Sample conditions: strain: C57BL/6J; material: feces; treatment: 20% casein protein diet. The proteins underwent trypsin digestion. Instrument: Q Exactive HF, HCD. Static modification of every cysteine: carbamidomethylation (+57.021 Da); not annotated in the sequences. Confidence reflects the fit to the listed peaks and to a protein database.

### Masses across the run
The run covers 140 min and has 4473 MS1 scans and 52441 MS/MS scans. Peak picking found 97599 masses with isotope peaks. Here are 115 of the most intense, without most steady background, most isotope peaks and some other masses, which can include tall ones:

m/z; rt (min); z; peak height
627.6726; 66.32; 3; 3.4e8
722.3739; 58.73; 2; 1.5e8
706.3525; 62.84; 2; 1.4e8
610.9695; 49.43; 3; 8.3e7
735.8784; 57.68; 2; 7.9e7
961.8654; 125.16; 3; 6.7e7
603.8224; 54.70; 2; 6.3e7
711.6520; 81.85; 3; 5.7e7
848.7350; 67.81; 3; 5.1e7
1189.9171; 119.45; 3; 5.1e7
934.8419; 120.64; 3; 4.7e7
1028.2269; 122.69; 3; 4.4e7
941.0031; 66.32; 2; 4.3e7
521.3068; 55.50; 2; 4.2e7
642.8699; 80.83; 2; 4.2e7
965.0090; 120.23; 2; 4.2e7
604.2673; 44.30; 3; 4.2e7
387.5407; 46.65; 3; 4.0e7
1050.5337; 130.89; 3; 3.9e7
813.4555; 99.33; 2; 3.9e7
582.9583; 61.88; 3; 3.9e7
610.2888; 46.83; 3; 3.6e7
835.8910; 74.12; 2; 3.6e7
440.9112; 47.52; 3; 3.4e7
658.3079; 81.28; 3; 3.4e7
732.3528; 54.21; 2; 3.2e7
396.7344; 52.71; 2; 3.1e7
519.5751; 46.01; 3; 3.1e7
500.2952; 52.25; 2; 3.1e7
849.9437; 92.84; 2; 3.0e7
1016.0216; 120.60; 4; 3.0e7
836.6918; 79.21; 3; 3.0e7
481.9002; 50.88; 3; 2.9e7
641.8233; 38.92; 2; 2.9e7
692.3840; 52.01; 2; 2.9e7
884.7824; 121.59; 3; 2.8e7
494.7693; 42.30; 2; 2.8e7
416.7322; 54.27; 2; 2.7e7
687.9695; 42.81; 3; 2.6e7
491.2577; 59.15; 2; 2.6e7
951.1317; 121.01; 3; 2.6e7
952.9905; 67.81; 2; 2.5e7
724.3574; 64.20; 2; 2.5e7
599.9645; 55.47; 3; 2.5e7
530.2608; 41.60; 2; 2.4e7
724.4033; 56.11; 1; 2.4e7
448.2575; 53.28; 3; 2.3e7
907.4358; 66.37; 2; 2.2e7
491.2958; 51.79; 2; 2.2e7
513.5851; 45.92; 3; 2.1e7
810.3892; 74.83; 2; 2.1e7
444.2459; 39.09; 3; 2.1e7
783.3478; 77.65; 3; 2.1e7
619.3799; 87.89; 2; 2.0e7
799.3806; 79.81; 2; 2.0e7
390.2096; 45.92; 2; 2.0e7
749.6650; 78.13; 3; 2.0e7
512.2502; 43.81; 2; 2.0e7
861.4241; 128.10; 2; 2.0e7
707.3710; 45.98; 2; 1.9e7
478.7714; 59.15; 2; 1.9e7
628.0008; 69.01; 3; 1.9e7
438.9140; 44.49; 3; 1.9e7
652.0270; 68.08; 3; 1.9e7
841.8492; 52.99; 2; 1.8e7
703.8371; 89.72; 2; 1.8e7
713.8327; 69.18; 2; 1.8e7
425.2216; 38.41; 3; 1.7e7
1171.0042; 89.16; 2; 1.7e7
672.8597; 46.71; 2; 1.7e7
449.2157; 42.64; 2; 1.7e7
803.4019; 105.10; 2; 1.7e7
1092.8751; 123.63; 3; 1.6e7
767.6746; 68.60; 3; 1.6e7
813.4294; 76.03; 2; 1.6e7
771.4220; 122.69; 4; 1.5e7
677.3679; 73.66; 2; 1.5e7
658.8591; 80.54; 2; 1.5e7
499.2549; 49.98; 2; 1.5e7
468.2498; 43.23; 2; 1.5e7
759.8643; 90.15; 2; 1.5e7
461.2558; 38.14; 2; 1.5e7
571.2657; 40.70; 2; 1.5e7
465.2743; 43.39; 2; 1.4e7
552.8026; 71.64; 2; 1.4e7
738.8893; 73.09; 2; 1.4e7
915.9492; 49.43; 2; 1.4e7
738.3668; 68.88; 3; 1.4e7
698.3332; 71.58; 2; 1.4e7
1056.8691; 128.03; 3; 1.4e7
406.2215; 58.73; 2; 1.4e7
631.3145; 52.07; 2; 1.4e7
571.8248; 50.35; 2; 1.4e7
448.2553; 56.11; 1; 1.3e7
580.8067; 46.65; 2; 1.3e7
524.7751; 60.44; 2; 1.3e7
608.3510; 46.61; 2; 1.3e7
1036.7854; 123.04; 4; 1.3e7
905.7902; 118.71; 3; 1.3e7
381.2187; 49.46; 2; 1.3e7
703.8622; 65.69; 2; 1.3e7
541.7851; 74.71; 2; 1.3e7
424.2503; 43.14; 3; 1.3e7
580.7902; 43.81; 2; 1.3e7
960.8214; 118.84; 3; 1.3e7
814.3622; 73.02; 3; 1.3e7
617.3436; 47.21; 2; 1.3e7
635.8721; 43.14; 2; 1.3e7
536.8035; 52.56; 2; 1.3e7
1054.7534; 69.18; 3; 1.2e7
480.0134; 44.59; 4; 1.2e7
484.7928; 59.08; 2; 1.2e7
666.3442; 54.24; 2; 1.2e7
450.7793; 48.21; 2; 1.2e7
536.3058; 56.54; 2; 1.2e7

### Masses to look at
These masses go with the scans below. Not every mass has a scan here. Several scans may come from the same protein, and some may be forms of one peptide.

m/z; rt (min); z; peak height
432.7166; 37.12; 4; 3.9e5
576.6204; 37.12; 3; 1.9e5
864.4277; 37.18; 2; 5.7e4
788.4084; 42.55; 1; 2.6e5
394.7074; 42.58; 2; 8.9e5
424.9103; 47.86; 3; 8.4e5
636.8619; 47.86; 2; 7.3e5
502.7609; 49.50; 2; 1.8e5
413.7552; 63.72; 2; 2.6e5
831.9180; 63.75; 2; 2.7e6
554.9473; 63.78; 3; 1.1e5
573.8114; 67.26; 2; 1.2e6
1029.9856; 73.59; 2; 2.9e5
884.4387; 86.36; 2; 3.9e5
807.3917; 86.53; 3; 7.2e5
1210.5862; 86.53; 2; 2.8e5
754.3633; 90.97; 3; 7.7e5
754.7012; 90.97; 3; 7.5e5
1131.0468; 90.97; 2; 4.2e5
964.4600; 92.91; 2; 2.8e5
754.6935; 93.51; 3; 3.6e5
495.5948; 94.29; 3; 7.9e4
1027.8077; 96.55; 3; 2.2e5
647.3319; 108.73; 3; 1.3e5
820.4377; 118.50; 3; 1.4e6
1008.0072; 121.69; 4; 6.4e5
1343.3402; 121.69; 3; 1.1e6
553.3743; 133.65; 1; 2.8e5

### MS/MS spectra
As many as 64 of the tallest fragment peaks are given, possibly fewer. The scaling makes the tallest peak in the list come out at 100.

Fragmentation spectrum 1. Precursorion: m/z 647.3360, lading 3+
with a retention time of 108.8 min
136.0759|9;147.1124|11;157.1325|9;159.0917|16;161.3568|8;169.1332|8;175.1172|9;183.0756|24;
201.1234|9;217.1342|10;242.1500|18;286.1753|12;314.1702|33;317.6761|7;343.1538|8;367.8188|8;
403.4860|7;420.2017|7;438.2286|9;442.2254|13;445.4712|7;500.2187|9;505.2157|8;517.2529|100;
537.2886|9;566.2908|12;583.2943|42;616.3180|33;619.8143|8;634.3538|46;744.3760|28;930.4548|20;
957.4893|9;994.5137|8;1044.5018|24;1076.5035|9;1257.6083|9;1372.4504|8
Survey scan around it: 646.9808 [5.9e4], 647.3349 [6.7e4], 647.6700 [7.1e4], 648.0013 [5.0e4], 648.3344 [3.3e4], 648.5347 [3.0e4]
Ranked matches:
1) [Acetyl]-SALQIQNVNWQVPMNR (high, 90%)
Marked peaks:
imm(W): 159.0917
y(1): 175.1172
b(2)-H2O: 183.0756
int LQ: 242.1500
a(3): 286.1753
b(3): 314.1702
y(3): 420.2017
b(4): 442.2254
y(4)-NH3: 500.2187
y(4): 517.2529
y(5): 616.3180
y(6): 744.3760
y(7): 930.4548
y(8): 1044.5018
y(10): 1257.6083

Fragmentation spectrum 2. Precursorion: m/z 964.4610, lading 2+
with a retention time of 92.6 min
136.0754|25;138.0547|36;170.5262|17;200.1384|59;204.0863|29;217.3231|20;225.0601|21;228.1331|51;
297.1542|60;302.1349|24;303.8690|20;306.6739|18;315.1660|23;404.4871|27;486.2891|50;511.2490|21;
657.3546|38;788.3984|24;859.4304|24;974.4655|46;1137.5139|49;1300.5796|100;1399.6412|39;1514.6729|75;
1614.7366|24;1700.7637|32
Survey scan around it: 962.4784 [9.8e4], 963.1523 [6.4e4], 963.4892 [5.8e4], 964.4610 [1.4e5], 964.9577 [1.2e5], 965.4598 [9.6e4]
Ranked matches:
1) NLSVDVYYDAMGNPLEK (very high, 99%)
Marked peaks:
imm(Y): 136.0754
a(2): 200.1384
b(2): 228.1331
b(3)-H2O: 297.1542
int SVD: 302.1349
b(3): 315.1660
y(4): 486.2891
b(5)-H2O: 511.2490
y(6): 657.3546
y(7): 788.3984
y(8): 859.4304
y(9): 974.4655
y(10): 1137.5139
y(11): 1300.5796
y(12): 1399.6412
y(13): 1514.6729
y(15): 1700.7637

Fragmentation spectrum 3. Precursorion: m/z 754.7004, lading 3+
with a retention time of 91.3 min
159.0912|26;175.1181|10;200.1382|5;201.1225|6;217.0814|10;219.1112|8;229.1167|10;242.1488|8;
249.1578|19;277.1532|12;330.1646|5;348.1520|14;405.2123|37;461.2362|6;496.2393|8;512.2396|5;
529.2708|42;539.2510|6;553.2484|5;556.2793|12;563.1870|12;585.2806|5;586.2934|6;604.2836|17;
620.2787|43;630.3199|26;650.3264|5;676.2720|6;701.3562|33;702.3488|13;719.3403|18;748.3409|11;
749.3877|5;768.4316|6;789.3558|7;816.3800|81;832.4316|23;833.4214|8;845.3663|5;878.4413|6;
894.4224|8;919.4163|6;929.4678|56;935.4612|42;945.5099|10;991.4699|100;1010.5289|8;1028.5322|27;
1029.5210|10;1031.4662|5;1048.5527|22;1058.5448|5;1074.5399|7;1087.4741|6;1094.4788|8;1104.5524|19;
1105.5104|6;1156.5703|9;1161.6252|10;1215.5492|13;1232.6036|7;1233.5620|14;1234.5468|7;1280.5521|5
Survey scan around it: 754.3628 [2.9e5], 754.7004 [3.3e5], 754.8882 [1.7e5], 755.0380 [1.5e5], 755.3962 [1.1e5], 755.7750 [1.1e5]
Ranked matches:
1) TDLGPTYNGWQVLDATPQER isolated at M+1 (very high, 99%)
Marked peaks:
imm(W): 159.0912
y(1): 175.1181
b(2): 217.0814
b(3): 330.1646
y(4)-NH3: 512.2396
y(4): 529.2708
b(6): 585.2806
y(5): 630.3199
y(6): 701.3562
b(7): 748.3409
y(7): 816.3800
b(8)-NH3: 845.3663
b(9): 919.4163
y(8): 929.4678
y(9)-H2O: 1010.5289
y(9): 1028.5322
b(10)-H2O: 1087.4741
b(11)-H2O: 1215.5492
b(11): 1233.5620

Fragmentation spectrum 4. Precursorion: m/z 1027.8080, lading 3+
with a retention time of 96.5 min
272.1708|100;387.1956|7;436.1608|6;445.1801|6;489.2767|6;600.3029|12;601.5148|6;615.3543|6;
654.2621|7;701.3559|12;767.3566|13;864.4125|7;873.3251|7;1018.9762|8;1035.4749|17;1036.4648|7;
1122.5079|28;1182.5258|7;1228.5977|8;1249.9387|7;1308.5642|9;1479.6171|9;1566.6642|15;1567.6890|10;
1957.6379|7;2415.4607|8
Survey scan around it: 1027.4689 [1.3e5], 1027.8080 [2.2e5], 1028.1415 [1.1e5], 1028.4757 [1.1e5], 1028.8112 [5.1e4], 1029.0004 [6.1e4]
Ranked matches:
1) VLSAMINGNDDN[Deamidated]GVISGNWSGNYTGGVDPR isolated at M+1 (low, 40%)
2) VLSAMIN[Deamidated]GNDDNGVISGNWSGNYTGGVDPR isolated at M+1 (very low, 35%)
3) VLSAMINGN[Deamidated]DDNGVISGNWSGNYTGGVDPR isolated at M+1 (very low, 10%)
Marked peaks (first sequence):
y(2): 272.1708
y(3): 387.1956
int SGNW: 445.1801
y(6): 600.3029
b(6): 615.3543
y(7): 701.3559
y(8): 864.4125
y(10): 1035.4749
y(11): 1122.5079
y(12): 1308.5642
y(15): 1566.6642

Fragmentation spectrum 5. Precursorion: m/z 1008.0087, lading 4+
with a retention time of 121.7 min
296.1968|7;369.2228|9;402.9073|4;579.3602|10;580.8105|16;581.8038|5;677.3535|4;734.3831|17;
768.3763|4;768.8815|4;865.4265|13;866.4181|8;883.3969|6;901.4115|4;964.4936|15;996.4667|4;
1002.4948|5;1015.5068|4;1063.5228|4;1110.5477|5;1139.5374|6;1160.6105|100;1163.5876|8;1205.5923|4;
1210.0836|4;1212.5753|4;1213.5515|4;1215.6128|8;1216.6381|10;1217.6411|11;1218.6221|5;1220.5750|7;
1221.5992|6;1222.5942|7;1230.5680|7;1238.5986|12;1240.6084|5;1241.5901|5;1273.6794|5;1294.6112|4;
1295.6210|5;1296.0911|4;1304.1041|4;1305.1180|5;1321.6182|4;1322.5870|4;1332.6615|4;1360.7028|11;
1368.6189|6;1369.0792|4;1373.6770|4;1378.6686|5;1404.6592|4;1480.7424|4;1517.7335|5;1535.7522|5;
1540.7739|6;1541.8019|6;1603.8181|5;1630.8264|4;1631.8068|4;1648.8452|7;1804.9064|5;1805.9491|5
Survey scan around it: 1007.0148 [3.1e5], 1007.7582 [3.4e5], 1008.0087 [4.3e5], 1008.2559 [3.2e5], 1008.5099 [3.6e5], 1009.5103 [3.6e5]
Ranked matches:
1) ELLASEDFHPVPSIIGVNNDEFGWSIPVVMGSAQMIK isolated at M+2 (high, 85%)
Marked peaks:
int PVV: 296.1968
y(11)++: 580.8105
y(6): 677.3535
y(7): 734.3831
b(14)++: 768.3763
b(14)++ isotope: 768.8815
y(8): 865.4265
y(9): 964.4936
b(10): 1139.5374
y(11): 1160.6105
b(22)++: 1212.5753
b(11)-H2O: 1220.5750
b(11): 1238.5986
y(12): 1273.6794
y(13): 1360.7028
b(25)-H2O++: 1368.6189
b(13)-H2O: 1404.6592
b(14)-H2O: 1517.7335
b(14): 1535.7522
y(15): 1603.8181
b(15)-H2O: 1630.8264
b(15): 1648.8452
b(17): 1804.9064

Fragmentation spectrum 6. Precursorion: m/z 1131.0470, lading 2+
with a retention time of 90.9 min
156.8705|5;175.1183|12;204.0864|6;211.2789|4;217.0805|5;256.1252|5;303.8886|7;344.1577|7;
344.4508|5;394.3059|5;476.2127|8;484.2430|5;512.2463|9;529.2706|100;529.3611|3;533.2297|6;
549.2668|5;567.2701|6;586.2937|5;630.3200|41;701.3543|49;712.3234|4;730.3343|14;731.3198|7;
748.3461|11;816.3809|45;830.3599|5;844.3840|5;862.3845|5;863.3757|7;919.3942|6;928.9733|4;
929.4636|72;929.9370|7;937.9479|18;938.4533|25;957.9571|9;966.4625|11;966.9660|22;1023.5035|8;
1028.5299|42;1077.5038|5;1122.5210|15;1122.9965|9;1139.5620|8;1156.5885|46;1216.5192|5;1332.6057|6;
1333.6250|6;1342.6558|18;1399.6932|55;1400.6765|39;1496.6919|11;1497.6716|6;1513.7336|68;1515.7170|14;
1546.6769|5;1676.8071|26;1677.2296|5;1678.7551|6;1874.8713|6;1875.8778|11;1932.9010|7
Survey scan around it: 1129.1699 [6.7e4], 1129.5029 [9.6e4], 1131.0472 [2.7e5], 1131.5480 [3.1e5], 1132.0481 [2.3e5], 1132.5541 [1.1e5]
Ranked matches:
1) TDLGPTYNGWQVLDATPQER (very high, 99%)
Marked peaks:
y(1): 175.1183
b(2): 217.0805
int PTYN: 476.2127
b(5): 484.2430
y(4)-NH3: 512.2463
y(4): 529.2706
int PTYNG: 533.2297
b(6)-H2O: 567.2701
y(5): 630.3200
y(6): 701.3543
b(7)-H2O: 730.3343
b(7): 748.3461
y(7): 816.3809
b(8)-H2O: 844.3840
b(8): 862.3845
y(8): 929.4636
y(16)++: 937.9479
y(16)++ isotope: 938.4533
y(17)-NH3++: 957.9571
y(17)++: 966.4625
y(17)++ isotope: 966.9660
y(9): 1028.5299
precursor-NH3++: 1122.5210
y(10)-NH3: 1139.5620
y(10): 1156.5885
b(11)-NH3: 1216.5192
b(12): 1332.6057
y(11): 1342.6558
y(12): 1399.6932
y(13)-NH3: 1496.6919
y(13): 1513.7336
y(14): 1676.8071

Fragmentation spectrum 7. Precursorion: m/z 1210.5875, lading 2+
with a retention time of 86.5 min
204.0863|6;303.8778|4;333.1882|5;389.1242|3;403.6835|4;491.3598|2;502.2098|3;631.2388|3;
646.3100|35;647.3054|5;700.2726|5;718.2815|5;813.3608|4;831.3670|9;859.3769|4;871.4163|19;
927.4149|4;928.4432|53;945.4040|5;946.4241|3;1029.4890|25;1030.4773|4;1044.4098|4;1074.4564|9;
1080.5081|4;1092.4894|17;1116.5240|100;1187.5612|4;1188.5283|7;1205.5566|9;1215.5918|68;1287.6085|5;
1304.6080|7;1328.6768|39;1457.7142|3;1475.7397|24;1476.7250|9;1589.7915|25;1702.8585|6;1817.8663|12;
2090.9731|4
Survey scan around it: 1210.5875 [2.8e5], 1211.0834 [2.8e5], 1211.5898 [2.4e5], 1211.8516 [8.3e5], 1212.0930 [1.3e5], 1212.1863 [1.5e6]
Ranked matches:
1) SLESGEDLNFIVSTGPQPSESAR (very high, 99%)
Marked peaks:
y(3): 333.1882
y(6): 646.3100
b(7)-H2O: 700.2726
b(7): 718.2815
b(8)-H2O: 813.3608
b(8): 831.3670
y(8): 871.4163
b(9)-H2O: 927.4149
y(9): 928.4432
b(9): 945.4040
y(10): 1029.4890
b(10)-H2O: 1074.4564
b(10): 1092.4894
y(11): 1116.5240
b(11)-H2O: 1187.5612
b(11)-NH3: 1188.5283
b(11): 1205.5566
y(12): 1215.5918
b(12)-NH3: 1287.6085
b(12): 1304.6080
y(13): 1328.6768
y(14)-H2O: 1457.7142
y(14): 1475.7397
y(15): 1589.7915
y(16): 1702.8585
y(17): 1817.8663
y(20): 2090.9731

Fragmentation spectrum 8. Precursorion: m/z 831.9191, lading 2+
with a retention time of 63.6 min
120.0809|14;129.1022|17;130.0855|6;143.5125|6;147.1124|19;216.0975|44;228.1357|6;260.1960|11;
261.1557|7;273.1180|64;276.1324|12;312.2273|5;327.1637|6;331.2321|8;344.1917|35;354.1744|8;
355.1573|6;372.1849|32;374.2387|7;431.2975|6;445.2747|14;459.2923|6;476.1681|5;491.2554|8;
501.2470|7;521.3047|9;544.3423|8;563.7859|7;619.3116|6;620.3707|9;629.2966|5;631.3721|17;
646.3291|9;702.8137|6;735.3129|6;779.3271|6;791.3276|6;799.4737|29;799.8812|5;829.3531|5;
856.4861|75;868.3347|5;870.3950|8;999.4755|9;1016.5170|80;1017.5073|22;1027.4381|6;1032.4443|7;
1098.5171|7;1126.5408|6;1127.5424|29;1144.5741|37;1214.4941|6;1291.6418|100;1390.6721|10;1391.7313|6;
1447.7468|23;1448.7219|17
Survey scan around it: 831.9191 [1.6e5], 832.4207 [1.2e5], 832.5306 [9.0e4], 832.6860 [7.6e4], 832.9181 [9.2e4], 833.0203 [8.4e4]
Ranked matches:
1) SQGVFQCGPASVNAIK (very high, 99%)
Marked peaks:
imm(F): 120.0809
y(1)-H2O: 129.1022
y(1)-NH3: 130.0855
y(1): 147.1124
b(2): 216.0975
y(2): 260.1960
b(3): 273.1180
int FQ: 276.1324
y(3): 331.2321
a(4): 344.1917
b(4)-H2O: 354.1744
b(4)-NH3: 355.1573
b(4): 372.1849
y(4): 445.2747
b(5)-H2O: 501.2470
y(5): 544.3423
y(11)-H2O++: 563.7859
b(6)-H2O: 629.2966
y(6): 631.3721
y(12)++: 646.3291
y(8): 799.4737
y(9): 856.4861
y(10): 1016.5170
b(10): 1032.4443
y(11)-NH3: 1127.5424
y(11): 1144.5741
y(12): 1291.6418
y(14): 1447.7468

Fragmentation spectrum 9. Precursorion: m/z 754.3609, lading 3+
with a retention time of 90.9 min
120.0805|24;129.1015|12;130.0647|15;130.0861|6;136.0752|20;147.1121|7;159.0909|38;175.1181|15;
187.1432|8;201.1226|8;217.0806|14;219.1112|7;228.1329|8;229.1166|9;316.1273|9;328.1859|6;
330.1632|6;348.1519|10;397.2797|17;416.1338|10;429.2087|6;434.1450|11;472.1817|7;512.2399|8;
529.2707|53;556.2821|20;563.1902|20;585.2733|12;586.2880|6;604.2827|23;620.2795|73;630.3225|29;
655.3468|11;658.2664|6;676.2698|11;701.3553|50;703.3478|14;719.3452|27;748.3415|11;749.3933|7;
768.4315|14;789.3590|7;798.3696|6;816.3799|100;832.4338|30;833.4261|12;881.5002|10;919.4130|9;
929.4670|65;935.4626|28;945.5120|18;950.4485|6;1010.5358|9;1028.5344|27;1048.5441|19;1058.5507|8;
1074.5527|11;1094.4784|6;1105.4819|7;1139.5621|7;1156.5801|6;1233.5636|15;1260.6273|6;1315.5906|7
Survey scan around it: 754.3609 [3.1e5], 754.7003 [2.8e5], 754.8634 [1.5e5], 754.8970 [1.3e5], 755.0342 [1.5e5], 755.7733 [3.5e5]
The same neutral mass as scan 6, in a different charge state and at about the same time. The peaks in common include scan 6's y(1), y(4), y(5), y(6), y(7), y(8), y(9) and y(10).
Ranked matches:
1) TDLGPTYNGWQVLDATPQER (high, 90%)
Marked peaks:
imm(Y): 136.0752
imm(W): 159.0909
y(1): 175.1181
int DL-CO: 201.1226
b(2): 217.0806
int QV: 228.1329
int DL: 229.1166
int VLD: 328.1859
b(3): 330.1632
y(4)-NH3: 512.2399
y(4): 529.2707
y(5): 630.3225
y(6): 701.3553
b(7): 748.3415
y(7)-H2O: 798.3696
y(7): 816.3799
b(9): 919.4130
y(8): 929.4670
y(9)-H2O: 1010.5358
y(9): 1028.5344
b(10): 1105.4819
y(10)-NH3: 1139.5621
y(10): 1156.5801
b(11): 1233.5636
b(12)-NH3: 1315.5906
Probable second peptide in the scan: CSWEILVPSM[Oxidation]NR [z=2] - b(3) 434.1450, b(4) 563.1902, y(5) 620.2795, b(5) 676.2698, y(6) 719.3452, b(6) 789.3590, y(7) 832.4338, y(8) 945.5120, y(9) 1074.5527, y(10) 1260.6273

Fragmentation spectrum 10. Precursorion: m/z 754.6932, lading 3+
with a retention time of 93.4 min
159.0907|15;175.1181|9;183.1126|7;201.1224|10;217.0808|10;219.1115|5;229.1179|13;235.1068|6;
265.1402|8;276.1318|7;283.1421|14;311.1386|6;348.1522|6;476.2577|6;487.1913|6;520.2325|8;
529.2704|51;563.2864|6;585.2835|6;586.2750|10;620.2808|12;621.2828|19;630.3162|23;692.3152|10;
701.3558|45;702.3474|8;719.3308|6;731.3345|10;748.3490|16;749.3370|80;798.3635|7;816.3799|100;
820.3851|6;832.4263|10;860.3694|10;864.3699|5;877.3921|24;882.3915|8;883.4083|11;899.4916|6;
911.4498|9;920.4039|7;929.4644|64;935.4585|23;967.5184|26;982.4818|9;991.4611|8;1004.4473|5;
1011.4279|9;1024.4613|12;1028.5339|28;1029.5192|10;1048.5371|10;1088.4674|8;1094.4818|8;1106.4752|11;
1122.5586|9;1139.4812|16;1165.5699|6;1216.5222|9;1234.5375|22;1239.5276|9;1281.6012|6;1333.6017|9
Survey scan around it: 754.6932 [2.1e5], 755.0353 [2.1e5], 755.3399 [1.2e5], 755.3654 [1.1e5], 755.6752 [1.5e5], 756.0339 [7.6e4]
Against scan 6, this peptide measures about 0.98 Da heavier. Recurring here: scan 6's b(7), y(1), y(4), y(5), y(6), y(7), y(8) and y(9). Moved by the same mass: that scan's b(12) to 1333.6017.
Ranked matches:
1) TDLGPTYN[Deamidated]GWQVLDATPQER (high, 95%)
Marked peaks:
imm(W): 159.0907
y(1): 175.1181
int DL-CO: 201.1224
b(2): 217.0808
int DL: 229.1179
y(4)++: 265.1402
int N[Deamidated]GWQ: 487.1913
y(4): 529.2704
b(6): 585.2835
y(5): 630.3162
y(6): 701.3558
b(7): 748.3490
y(7)-H2O: 798.3635
y(7): 816.3799
y(8)-H2O: 911.4498
b(9): 920.4039
y(8): 929.4644
y(9): 1028.5339
b(10)-H2O: 1088.4674
b(10): 1106.4752
b(11)-H2O: 1216.5222
b(11): 1234.5375
b(12): 1333.6017

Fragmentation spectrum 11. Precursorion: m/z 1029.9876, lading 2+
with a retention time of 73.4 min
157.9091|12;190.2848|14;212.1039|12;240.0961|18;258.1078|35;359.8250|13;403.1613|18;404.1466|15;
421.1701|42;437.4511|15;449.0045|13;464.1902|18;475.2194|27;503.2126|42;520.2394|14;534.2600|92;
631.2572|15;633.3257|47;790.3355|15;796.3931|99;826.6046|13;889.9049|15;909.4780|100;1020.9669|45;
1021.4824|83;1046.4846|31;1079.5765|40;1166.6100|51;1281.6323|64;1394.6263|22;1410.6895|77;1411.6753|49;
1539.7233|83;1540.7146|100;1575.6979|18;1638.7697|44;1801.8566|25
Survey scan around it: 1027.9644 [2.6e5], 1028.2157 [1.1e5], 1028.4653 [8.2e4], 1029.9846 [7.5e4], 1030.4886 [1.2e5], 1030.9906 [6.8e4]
Ranked matches:
1) QEYVEEDSGIIYVGSTNR (very high, 99%)
Marked peaks:
b(2)-H2O: 240.0961
b(2): 258.1078
b(3)-H2O: 403.1613
b(3)-NH3: 404.1466
b(3): 421.1701
b(4)-NH3: 503.2126
b(4): 520.2394
y(5): 534.2600
y(6): 633.3257
y(7): 796.3931
y(8): 909.4780
precursor-H2O++: 1020.9669
y(10): 1079.5765
y(11): 1166.6100
y(12): 1281.6323
y(13): 1410.6895
y(14): 1539.7233
y(14) isotope: 1540.7146
y(15): 1638.7697
y(16): 1801.8566

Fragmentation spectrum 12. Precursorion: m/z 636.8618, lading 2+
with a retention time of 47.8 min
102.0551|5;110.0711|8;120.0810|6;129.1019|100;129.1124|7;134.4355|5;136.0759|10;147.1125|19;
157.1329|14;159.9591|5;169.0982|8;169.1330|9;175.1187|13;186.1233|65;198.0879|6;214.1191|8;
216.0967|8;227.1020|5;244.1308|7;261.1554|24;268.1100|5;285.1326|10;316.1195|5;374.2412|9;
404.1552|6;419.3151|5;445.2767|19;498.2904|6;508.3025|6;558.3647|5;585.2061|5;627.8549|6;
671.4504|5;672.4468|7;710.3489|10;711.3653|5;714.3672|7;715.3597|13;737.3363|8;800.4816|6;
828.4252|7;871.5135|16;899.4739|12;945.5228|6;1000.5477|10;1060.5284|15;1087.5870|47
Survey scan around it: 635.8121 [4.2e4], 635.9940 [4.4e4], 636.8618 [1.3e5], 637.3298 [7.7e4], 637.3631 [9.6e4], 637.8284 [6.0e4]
Ranked matches:
1) GKSEAEILAINK (very high, 99%)
Marked peaks:
imm(E): 102.0551
y(1)-H2O: 129.1019
y(1): 147.1125
b(2)-NH3: 169.0982
b(2): 186.1233
y(2)-NH3: 244.1308
y(2): 261.1554
y(3): 374.2412
y(4): 445.2767
y(5): 558.3647
precursor-H2O++: 627.8549
y(6): 671.4504
b(7): 715.3597
y(7): 800.4816
y(8): 871.5135
b(9): 899.4739
y(9): 1000.5477
y(10): 1087.5870

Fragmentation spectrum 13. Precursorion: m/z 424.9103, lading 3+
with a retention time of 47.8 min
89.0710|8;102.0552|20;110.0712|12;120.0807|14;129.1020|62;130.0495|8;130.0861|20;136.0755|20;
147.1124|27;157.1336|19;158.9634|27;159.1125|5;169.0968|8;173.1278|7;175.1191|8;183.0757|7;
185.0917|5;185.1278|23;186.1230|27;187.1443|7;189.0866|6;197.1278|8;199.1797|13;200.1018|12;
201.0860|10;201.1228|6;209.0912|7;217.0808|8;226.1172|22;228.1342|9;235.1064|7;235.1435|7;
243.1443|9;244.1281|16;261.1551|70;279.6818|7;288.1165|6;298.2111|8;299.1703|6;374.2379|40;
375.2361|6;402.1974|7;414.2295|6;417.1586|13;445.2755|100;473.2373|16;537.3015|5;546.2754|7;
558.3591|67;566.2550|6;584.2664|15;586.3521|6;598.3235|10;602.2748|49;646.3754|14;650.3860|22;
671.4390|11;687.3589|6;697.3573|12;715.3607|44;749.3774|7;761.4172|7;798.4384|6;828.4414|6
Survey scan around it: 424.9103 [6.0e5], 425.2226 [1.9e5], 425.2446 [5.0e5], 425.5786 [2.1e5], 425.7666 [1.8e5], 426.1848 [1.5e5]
The same neutral mass as scan 12, at another charge and at about the same time. The peaks in common include that scan's b(2), b(7), y(1), y(2), y(3), y(4), y(5) and y(6).
Ranked matches:
1) GKSEAEILAINK (very high, 99%)
Marked peaks:
imm(E): 102.0552
y(1)-H2O: 129.1020
y(1)-NH3: 130.0861
y(1): 147.1124
int LA-CO: 157.1336
b(2)-NH3: 169.0968
int EA-H2O: 183.0757
int LA: 185.1278
b(2): 186.1230
int SE-CO: 189.0866
int EA: 201.0860
int SE: 217.0808
int IN: 228.1342
y(2)-H2O: 243.1443
y(2)-NH3: 244.1281
y(2): 261.1551
y(5)++: 279.6818
int SEA: 288.1165
int ILA: 298.2111
int AIN: 299.1703
y(3): 374.2379
b(4): 402.1974
int SEAE: 417.1586
y(4): 445.2755
b(5): 473.2373
y(5): 558.3591
b(6)-H2O: 584.2664
b(6): 602.2748
y(6): 671.4390
b(7): 715.3607
b(8): 828.4414

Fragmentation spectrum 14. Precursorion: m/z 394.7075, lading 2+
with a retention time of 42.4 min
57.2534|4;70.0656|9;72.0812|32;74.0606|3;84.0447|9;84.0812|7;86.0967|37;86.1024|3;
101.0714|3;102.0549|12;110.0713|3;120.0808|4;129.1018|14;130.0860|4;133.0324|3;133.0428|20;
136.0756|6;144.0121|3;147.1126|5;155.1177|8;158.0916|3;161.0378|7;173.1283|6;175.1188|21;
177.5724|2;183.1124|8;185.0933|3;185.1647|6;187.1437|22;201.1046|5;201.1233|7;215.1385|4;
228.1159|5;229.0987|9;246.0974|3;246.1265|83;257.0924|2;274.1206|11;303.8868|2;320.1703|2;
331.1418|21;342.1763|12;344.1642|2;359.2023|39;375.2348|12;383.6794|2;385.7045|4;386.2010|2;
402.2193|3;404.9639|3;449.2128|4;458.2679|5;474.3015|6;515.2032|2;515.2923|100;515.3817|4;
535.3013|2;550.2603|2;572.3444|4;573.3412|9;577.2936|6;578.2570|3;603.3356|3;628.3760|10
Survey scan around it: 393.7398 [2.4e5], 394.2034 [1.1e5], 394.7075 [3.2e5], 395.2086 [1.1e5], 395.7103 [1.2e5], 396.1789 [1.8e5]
Ranked matches:
1) CLGVPSR (high, 95%)
Marked peaks:
imm(P): 70.0656
imm(V): 72.0812
imm(L/I): 86.0967
a(1): 133.0428
y(1)-NH3: 158.0916
y(1): 175.1188
int PS: 185.0933
a(2): 246.1265
b(2): 274.1206
b(3): 331.1418
y(3)-NH3: 342.1763
y(3): 359.2023
precursor-H2O++: 385.7045
y(4): 458.2679
y(5): 515.2923
y(6): 628.3760
Probable second peptide in the scan: RYEEEVSLR [z=3] - b(2) 320.1703, y(3) 375.2348, b(3) 449.2128, y(4) 474.3015, b(4) 578.2570

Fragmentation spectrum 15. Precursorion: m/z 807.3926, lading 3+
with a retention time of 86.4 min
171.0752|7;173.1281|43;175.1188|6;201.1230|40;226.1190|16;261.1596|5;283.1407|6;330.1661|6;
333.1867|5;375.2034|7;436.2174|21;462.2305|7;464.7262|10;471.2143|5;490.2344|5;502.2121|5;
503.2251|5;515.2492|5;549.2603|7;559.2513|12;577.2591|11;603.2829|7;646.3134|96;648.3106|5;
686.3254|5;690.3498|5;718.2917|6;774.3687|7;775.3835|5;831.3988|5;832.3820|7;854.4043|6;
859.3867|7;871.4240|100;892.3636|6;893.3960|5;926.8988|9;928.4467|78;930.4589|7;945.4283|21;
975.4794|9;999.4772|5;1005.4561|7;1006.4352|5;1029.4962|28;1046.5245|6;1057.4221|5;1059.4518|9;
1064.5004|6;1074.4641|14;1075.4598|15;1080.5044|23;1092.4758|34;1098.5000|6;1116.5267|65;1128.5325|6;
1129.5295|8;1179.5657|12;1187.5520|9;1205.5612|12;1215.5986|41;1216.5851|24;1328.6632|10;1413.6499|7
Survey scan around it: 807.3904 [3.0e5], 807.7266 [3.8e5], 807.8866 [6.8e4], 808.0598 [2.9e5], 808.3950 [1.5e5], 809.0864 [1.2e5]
The same neutral mass as scan 7, at another charge and at about the same time. Shared peaks include that scan's y(3), y(6), y(8), y(9), y(10), y(11), y(12) and y(13).
Ranked matches:
1) SLESGEDLNFIVSTGPQPSESAR (very high, 99%)
Marked peaks:
a(2): 173.1281
y(1): 175.1188
b(2): 201.1230
int PQ: 226.1190
int FI: 261.1596
int GPQ: 283.1407
b(3): 330.1661
y(3): 333.1867
int LNF: 375.2034
y(8)++: 436.2174
y(4): 462.2305
y(9)++: 464.7262
y(10)++: 515.2492
y(5): 549.2603
y(6): 646.3134
b(7): 718.2917
y(7): 774.3687
y(8)-NH3: 854.4043
y(8): 871.4240
y(9): 928.4467
b(9): 945.4283
y(10): 1029.4962
b(10)-H2O: 1074.4641
b(10)-NH3: 1075.4598
b(10): 1092.4758
y(11)-H2O: 1098.5000
y(11): 1116.5267
b(11)-H2O: 1187.5520
b(11): 1205.5612
y(12): 1215.5986
y(13): 1328.6632

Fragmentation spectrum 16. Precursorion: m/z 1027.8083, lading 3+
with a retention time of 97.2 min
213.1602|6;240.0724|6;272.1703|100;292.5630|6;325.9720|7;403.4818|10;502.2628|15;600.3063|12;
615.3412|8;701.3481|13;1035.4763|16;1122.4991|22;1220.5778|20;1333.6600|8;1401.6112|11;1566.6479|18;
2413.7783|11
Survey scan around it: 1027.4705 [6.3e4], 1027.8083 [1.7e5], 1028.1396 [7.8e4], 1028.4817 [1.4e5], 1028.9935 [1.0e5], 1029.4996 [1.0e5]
Ranked matches:
1) VLSAMINGNDDN[Deamidated]GVISGNWSGNYTGGVDPR isolated at M+1 (low, 40%)
2) VLSAMIN[Deamidated]GNDDNGVISGNWSGNYTGGVDPR isolated at M+1 (very low, 35%)
3) VLSAMINGN[Deamidated]DDNGVISGNWSGNYTGGVDPR isolated at M+1 (very low, 10%)
Marked peaks (first sequence):
b(2): 213.1602
y(2): 272.1703
b(5): 502.2628
y(6): 600.3063
b(6): 615.3412
y(7): 701.3481
y(10): 1035.4763
y(11): 1122.4991
b(14): 1401.6112
y(15): 1566.6479

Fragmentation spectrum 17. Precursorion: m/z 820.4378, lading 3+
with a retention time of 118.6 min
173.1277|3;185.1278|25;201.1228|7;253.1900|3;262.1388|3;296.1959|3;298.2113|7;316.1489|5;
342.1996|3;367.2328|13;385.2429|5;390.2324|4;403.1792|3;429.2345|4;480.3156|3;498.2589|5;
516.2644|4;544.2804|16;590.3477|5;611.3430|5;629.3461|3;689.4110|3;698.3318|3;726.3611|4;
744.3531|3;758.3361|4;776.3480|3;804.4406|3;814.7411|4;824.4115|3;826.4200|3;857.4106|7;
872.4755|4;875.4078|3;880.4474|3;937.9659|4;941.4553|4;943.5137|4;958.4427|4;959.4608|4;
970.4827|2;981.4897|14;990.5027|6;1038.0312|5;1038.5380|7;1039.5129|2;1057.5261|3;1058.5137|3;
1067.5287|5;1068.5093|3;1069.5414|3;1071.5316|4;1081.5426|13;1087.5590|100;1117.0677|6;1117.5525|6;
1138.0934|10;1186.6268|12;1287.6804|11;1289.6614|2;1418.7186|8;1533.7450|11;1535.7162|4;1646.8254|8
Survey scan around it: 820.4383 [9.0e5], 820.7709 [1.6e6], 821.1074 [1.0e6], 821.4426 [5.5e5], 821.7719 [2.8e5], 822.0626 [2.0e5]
Ranked matches: no peptide assigned

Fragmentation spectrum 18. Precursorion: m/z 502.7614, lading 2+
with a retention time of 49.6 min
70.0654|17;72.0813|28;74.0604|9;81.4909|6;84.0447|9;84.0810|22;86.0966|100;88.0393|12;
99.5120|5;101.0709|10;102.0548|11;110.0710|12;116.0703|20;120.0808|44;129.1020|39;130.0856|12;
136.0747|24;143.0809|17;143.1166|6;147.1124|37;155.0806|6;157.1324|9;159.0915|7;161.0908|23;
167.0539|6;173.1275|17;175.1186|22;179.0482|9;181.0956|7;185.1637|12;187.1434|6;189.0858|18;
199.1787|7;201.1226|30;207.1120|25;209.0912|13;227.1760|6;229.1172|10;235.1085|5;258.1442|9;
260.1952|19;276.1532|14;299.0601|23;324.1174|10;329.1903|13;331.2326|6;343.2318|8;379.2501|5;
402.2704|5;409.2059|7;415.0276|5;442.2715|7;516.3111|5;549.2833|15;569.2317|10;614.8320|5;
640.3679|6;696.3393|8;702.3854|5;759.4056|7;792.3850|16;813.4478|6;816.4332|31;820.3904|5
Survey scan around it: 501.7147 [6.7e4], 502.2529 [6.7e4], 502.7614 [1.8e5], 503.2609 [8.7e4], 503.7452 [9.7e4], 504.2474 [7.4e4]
Ranked matches:
1) STGGWNAALK (very high, 99%)
Marked peaks:
imm(T): 74.0604
imm(K-NH3): 84.0810
imm(L/I): 86.0966
y(1)-H2O: 129.1020
y(1)-NH3: 130.0856
y(1): 147.1124
imm(W): 159.0915
a(2): 161.0908
b(2): 189.0858
y(2): 260.1952
y(3): 331.2326
y(4): 402.2704
y(5): 516.3111
y(6): 702.3854
y(7): 759.4056
y(8): 816.4332

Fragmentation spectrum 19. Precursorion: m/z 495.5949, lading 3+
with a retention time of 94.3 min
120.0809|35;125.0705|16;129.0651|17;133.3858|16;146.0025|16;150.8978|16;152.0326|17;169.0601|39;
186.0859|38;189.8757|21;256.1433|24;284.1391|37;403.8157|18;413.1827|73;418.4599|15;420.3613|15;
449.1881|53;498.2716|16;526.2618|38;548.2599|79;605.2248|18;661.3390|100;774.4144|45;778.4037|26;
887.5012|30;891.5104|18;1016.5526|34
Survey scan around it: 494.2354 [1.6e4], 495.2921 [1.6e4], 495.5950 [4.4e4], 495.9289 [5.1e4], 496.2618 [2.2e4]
Ranked matches:
1) GQPWEIILVCNR (very high, 99%)
Marked peaks:
b(2)-NH3: 169.0601
b(2): 186.0859
int PW-CO: 256.1433
int PW: 284.1391
y(3): 449.1881
int PWEI: 526.2618
y(4): 548.2599
y(5): 661.3390
y(6): 774.4144
y(7): 887.5012
y(8): 1016.5526

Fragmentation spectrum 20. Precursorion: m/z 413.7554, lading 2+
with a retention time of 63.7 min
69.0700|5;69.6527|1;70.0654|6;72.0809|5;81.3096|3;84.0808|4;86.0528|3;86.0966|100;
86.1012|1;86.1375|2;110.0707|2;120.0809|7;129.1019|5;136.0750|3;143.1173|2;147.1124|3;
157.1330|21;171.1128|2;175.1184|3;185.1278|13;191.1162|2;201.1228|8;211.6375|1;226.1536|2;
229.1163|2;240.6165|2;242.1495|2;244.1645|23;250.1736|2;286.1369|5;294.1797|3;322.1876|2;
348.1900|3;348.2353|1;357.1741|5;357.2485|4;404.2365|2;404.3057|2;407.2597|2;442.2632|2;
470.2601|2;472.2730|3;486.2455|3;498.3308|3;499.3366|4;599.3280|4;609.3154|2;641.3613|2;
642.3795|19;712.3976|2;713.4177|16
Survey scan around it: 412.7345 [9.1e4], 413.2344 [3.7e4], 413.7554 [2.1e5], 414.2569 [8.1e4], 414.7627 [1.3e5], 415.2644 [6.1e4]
Ranked matches:
1) LAGLDLPK (low, 50%)
2) LAGIDIPK (low, 50%)
Marked peaks (first sequence):
imm(P): 70.0654
imm(K-NH3): 84.0808
imm(L/I): 86.0966
y(1)-H2O: 129.1019
int GL-CO: 143.1173
y(1): 147.1124
a(2): 157.1330
int GL: 171.1128
b(2): 185.1278
int LD-CO: 201.1228
y(2)-H2O: 226.1536
int LD: 229.1163
b(3): 242.1495
y(2): 244.1645
int GLD: 286.1369
int AGLD: 357.1741
y(3): 357.2485
a(5): 442.2632
b(5): 470.2601
y(4): 472.2730
y(6): 642.3795
y(7): 713.4177

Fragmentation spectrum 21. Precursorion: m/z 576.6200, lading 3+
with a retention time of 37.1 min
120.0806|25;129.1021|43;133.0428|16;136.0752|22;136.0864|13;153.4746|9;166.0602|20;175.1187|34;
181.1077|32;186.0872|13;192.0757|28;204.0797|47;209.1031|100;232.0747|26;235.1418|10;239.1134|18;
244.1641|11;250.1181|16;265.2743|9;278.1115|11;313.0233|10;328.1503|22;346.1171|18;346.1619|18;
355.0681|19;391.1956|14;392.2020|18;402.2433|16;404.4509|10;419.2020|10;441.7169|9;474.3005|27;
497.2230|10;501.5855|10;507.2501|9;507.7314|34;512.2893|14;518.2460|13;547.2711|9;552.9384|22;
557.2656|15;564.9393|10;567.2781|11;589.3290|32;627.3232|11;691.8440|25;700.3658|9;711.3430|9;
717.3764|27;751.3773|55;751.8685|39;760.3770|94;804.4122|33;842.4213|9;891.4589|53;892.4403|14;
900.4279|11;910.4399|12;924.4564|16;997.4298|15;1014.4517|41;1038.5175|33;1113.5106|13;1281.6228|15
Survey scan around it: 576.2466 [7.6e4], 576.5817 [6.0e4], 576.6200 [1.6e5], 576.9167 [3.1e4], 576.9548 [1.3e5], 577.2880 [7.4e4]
Ranked matches:
1) AHHTDKFSSQDSIVR (very high, 99%)
Marked peaks:
imm(F): 120.0806
y(1): 175.1187
a(2): 181.1077
b(2): 209.1031
int HT: 239.1134
b(3)-H2O: 328.1503
b(3): 346.1619
int DKF: 391.1956
b(7)++: 419.2020
y(4): 474.3005
b(9)-H2O++: 497.2230
y(13)+++: 507.2501
y(14)+++: 552.9384
y(5): 589.3290
y(12)++: 691.8440
y(6)-NH3: 700.3658
y(6): 717.3764
y(13)-H2O++: 751.3773
y(13)-NH3++: 751.8685
y(13)++: 760.3770
y(7): 804.4122
y(8): 891.4589
y(9): 1038.5175
y(11): 1281.6228

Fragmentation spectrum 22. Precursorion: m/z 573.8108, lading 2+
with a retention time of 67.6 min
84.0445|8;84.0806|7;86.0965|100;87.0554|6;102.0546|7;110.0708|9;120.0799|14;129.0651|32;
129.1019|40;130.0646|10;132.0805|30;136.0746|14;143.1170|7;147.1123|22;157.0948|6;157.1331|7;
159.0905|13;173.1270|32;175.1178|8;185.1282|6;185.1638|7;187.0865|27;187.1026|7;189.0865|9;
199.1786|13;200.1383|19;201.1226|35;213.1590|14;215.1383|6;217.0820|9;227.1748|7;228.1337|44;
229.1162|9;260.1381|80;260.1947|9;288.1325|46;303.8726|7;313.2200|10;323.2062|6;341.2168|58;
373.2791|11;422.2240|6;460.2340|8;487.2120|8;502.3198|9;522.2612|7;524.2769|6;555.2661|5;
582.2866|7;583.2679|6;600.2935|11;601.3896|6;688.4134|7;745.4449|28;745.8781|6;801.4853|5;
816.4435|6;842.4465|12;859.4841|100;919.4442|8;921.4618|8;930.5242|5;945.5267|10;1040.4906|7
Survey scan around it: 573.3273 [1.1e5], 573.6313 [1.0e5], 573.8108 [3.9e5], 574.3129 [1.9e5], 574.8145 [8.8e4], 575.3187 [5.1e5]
Ranked matches:
1) TWNGSVEILK (very high, 99%)
Marked peaks:
imm(E-H2O): 84.0445
imm(K-NH3): 84.0806
imm(L/I): 86.0965
imm(N): 87.0554
imm(E): 102.0546
y(1)-H2O: 129.1019
y(1): 147.1123
imm(W): 159.0905
int IL-CO: 199.1786
int VE-CO: 201.1226
int IL: 227.1748
int VE: 229.1162
a(2): 260.1381
y(2): 260.1947
b(2): 288.1325
y(3): 373.2791
y(4): 502.3198
y(5): 601.3896
y(7): 745.4449
y(8): 859.4841

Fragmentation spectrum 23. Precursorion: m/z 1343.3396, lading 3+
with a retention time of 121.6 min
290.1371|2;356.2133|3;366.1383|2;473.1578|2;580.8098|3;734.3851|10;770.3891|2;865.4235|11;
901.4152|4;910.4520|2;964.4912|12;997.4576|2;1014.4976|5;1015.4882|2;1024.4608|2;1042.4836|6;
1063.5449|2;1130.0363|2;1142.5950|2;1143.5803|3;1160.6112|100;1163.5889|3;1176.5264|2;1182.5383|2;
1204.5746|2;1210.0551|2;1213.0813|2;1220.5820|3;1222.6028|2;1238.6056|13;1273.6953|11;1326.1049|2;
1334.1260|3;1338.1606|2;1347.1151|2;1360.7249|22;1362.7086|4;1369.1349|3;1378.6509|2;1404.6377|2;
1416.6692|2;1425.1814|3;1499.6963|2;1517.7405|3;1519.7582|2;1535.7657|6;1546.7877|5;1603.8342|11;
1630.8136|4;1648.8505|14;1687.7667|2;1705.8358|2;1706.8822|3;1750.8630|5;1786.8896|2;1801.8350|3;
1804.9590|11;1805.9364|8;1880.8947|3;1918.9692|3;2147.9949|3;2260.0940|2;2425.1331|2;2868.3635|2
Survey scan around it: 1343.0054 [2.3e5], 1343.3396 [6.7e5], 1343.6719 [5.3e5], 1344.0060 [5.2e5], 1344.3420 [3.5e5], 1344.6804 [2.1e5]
Ranked matches:
1) ELLASEDFHPVPSIIGVNNDEFGWSIPVVMGSAQMIK isolated at M+1 (moderate, 65%)
2) ELLASEDFHPVPSIIGVNN[Deamidated]DEFGWSIPVVMGSAQMIK (very low, 15%)
3) ELLASEDFHPVPSIIGVN[Deamidated]NDEFGWSIPVVMGSAQMIK (very low, 5%)
Marked peaks (first sequence):
b(3): 356.2133
int NNDE: 473.1578
y(11)++: 580.8098
y(7): 734.3851
y(8): 865.4235
y(9): 964.4912
b(9)-H2O: 1024.4608
b(9): 1042.4836
y(10): 1063.5449
b(21)-H2O++: 1130.0363
y(11)-H2O: 1142.5950
y(11)-NH3: 1143.5803
y(11): 1160.6112
b(11)-H2O: 1220.5820
b(11): 1238.6056
y(12): 1273.6953
b(24)++: 1334.1260
y(25)-NH3++: 1338.1606
y(13): 1360.7249
b(25)-NH3++: 1369.1349
b(26)-H2O++: 1425.1814
b(14)-H2O: 1517.7405
b(14): 1535.7657
y(14): 1546.7877
y(15): 1603.8342
b(15): 1648.8505
b(17): 1804.9590
b(18): 1918.9692
b(21)-NH3: 2260.0940

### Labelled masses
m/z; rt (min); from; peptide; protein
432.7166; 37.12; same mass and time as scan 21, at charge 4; AHHTDKFSSQDSIVR; Tgm3
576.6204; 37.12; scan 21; AHHTDKFSSQDSIVR; Tgm3
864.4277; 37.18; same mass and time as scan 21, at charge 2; AHHTDKFSSQDSIVR; Tgm3
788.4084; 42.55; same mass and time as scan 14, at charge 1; CLGVPSR; Tgm3 (or a close relative)
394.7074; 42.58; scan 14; CLGVPSR; Tgm3 (or a close relative)
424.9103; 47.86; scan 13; GKSEAEILAINK; Ces2c
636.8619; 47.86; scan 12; GKSEAEILAINK; Ces2c
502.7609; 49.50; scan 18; STGGWNAALK; Tgm3
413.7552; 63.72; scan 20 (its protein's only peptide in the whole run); LAGLDLPK (I or L uncertain); cplane2 (rests on one peptide)
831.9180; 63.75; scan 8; SQGVFQCGPASVNAIK; Tgm3
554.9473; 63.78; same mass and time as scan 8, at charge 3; SQGVFQCGPASVNAIK; Tgm3
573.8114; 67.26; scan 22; TWNGSVEILK; Tgm3
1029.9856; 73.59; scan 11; QEYVEEDSGIIYVGSTNR; Tgm3
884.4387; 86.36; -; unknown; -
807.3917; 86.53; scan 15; SLESGEDLNFIVSTGPQPSESAR; Tgm3
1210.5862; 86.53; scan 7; SLESGEDLNFIVSTGPQPSESAR; Tgm3
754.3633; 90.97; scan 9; TDLGPTYNGWQVLDATPQER; Tgm3
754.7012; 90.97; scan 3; TDLGPTYNGWQVLDATPQER isolated at M+1; Tgm3
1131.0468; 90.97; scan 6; TDLGPTYNGWQVLDATPQER; Tgm3
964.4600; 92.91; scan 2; NLSVDVYYDAMGNPLEK; Tgm3
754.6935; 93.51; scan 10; TDLGPTYN[Deamidated]GWQVLDATPQER; Tgm3
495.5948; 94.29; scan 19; GQPWEIILVCNR; Tgm3
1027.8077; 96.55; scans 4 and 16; VLSAMINGNDDN[Deamidated]GVISGNWSGNYTGGVDPR isolated at M+1 (uncertain); Tgm3
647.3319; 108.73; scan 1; [Acetyl]-SALQIQNVNWQVPMNR; Tgm3
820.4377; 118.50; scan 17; unknown; -
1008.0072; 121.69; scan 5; ELLASEDFHPVPSIIGVNNDEFGWSIPVVMGSAQMIK isolated at M+2; Ces2c
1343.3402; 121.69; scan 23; ELLASEDFHPVPSIIGVNNDEFGWSIPVVMGSAQMIK isolated at M+1 (modification uncertain); Ces2c
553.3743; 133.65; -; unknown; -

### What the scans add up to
- Scans 1, 2, 3, 4, 6, 7, 8, 9, 10, 11, 14, 15, 16, 18, 19, 21 and 22: 12 peptides of Protein-glutamine gamma-glutamyltransferase E (Tgm3, Q08189, Mus musculus). These scans cover residues 2-17, 19-33, 35-69, 80-89, 153-170, 219-258, 286-292, 306-322 and 341-376 of its 693 residues. 1 of the peptides could also come from a close relative.
- Scans 5, 12, 13 and 23: 2 peptides of Acylcarnitine hydrolase (Ces2c, Q91WG0, Mus musculus). These scans cover residues 296-307 and 327-363 of its 561 residues.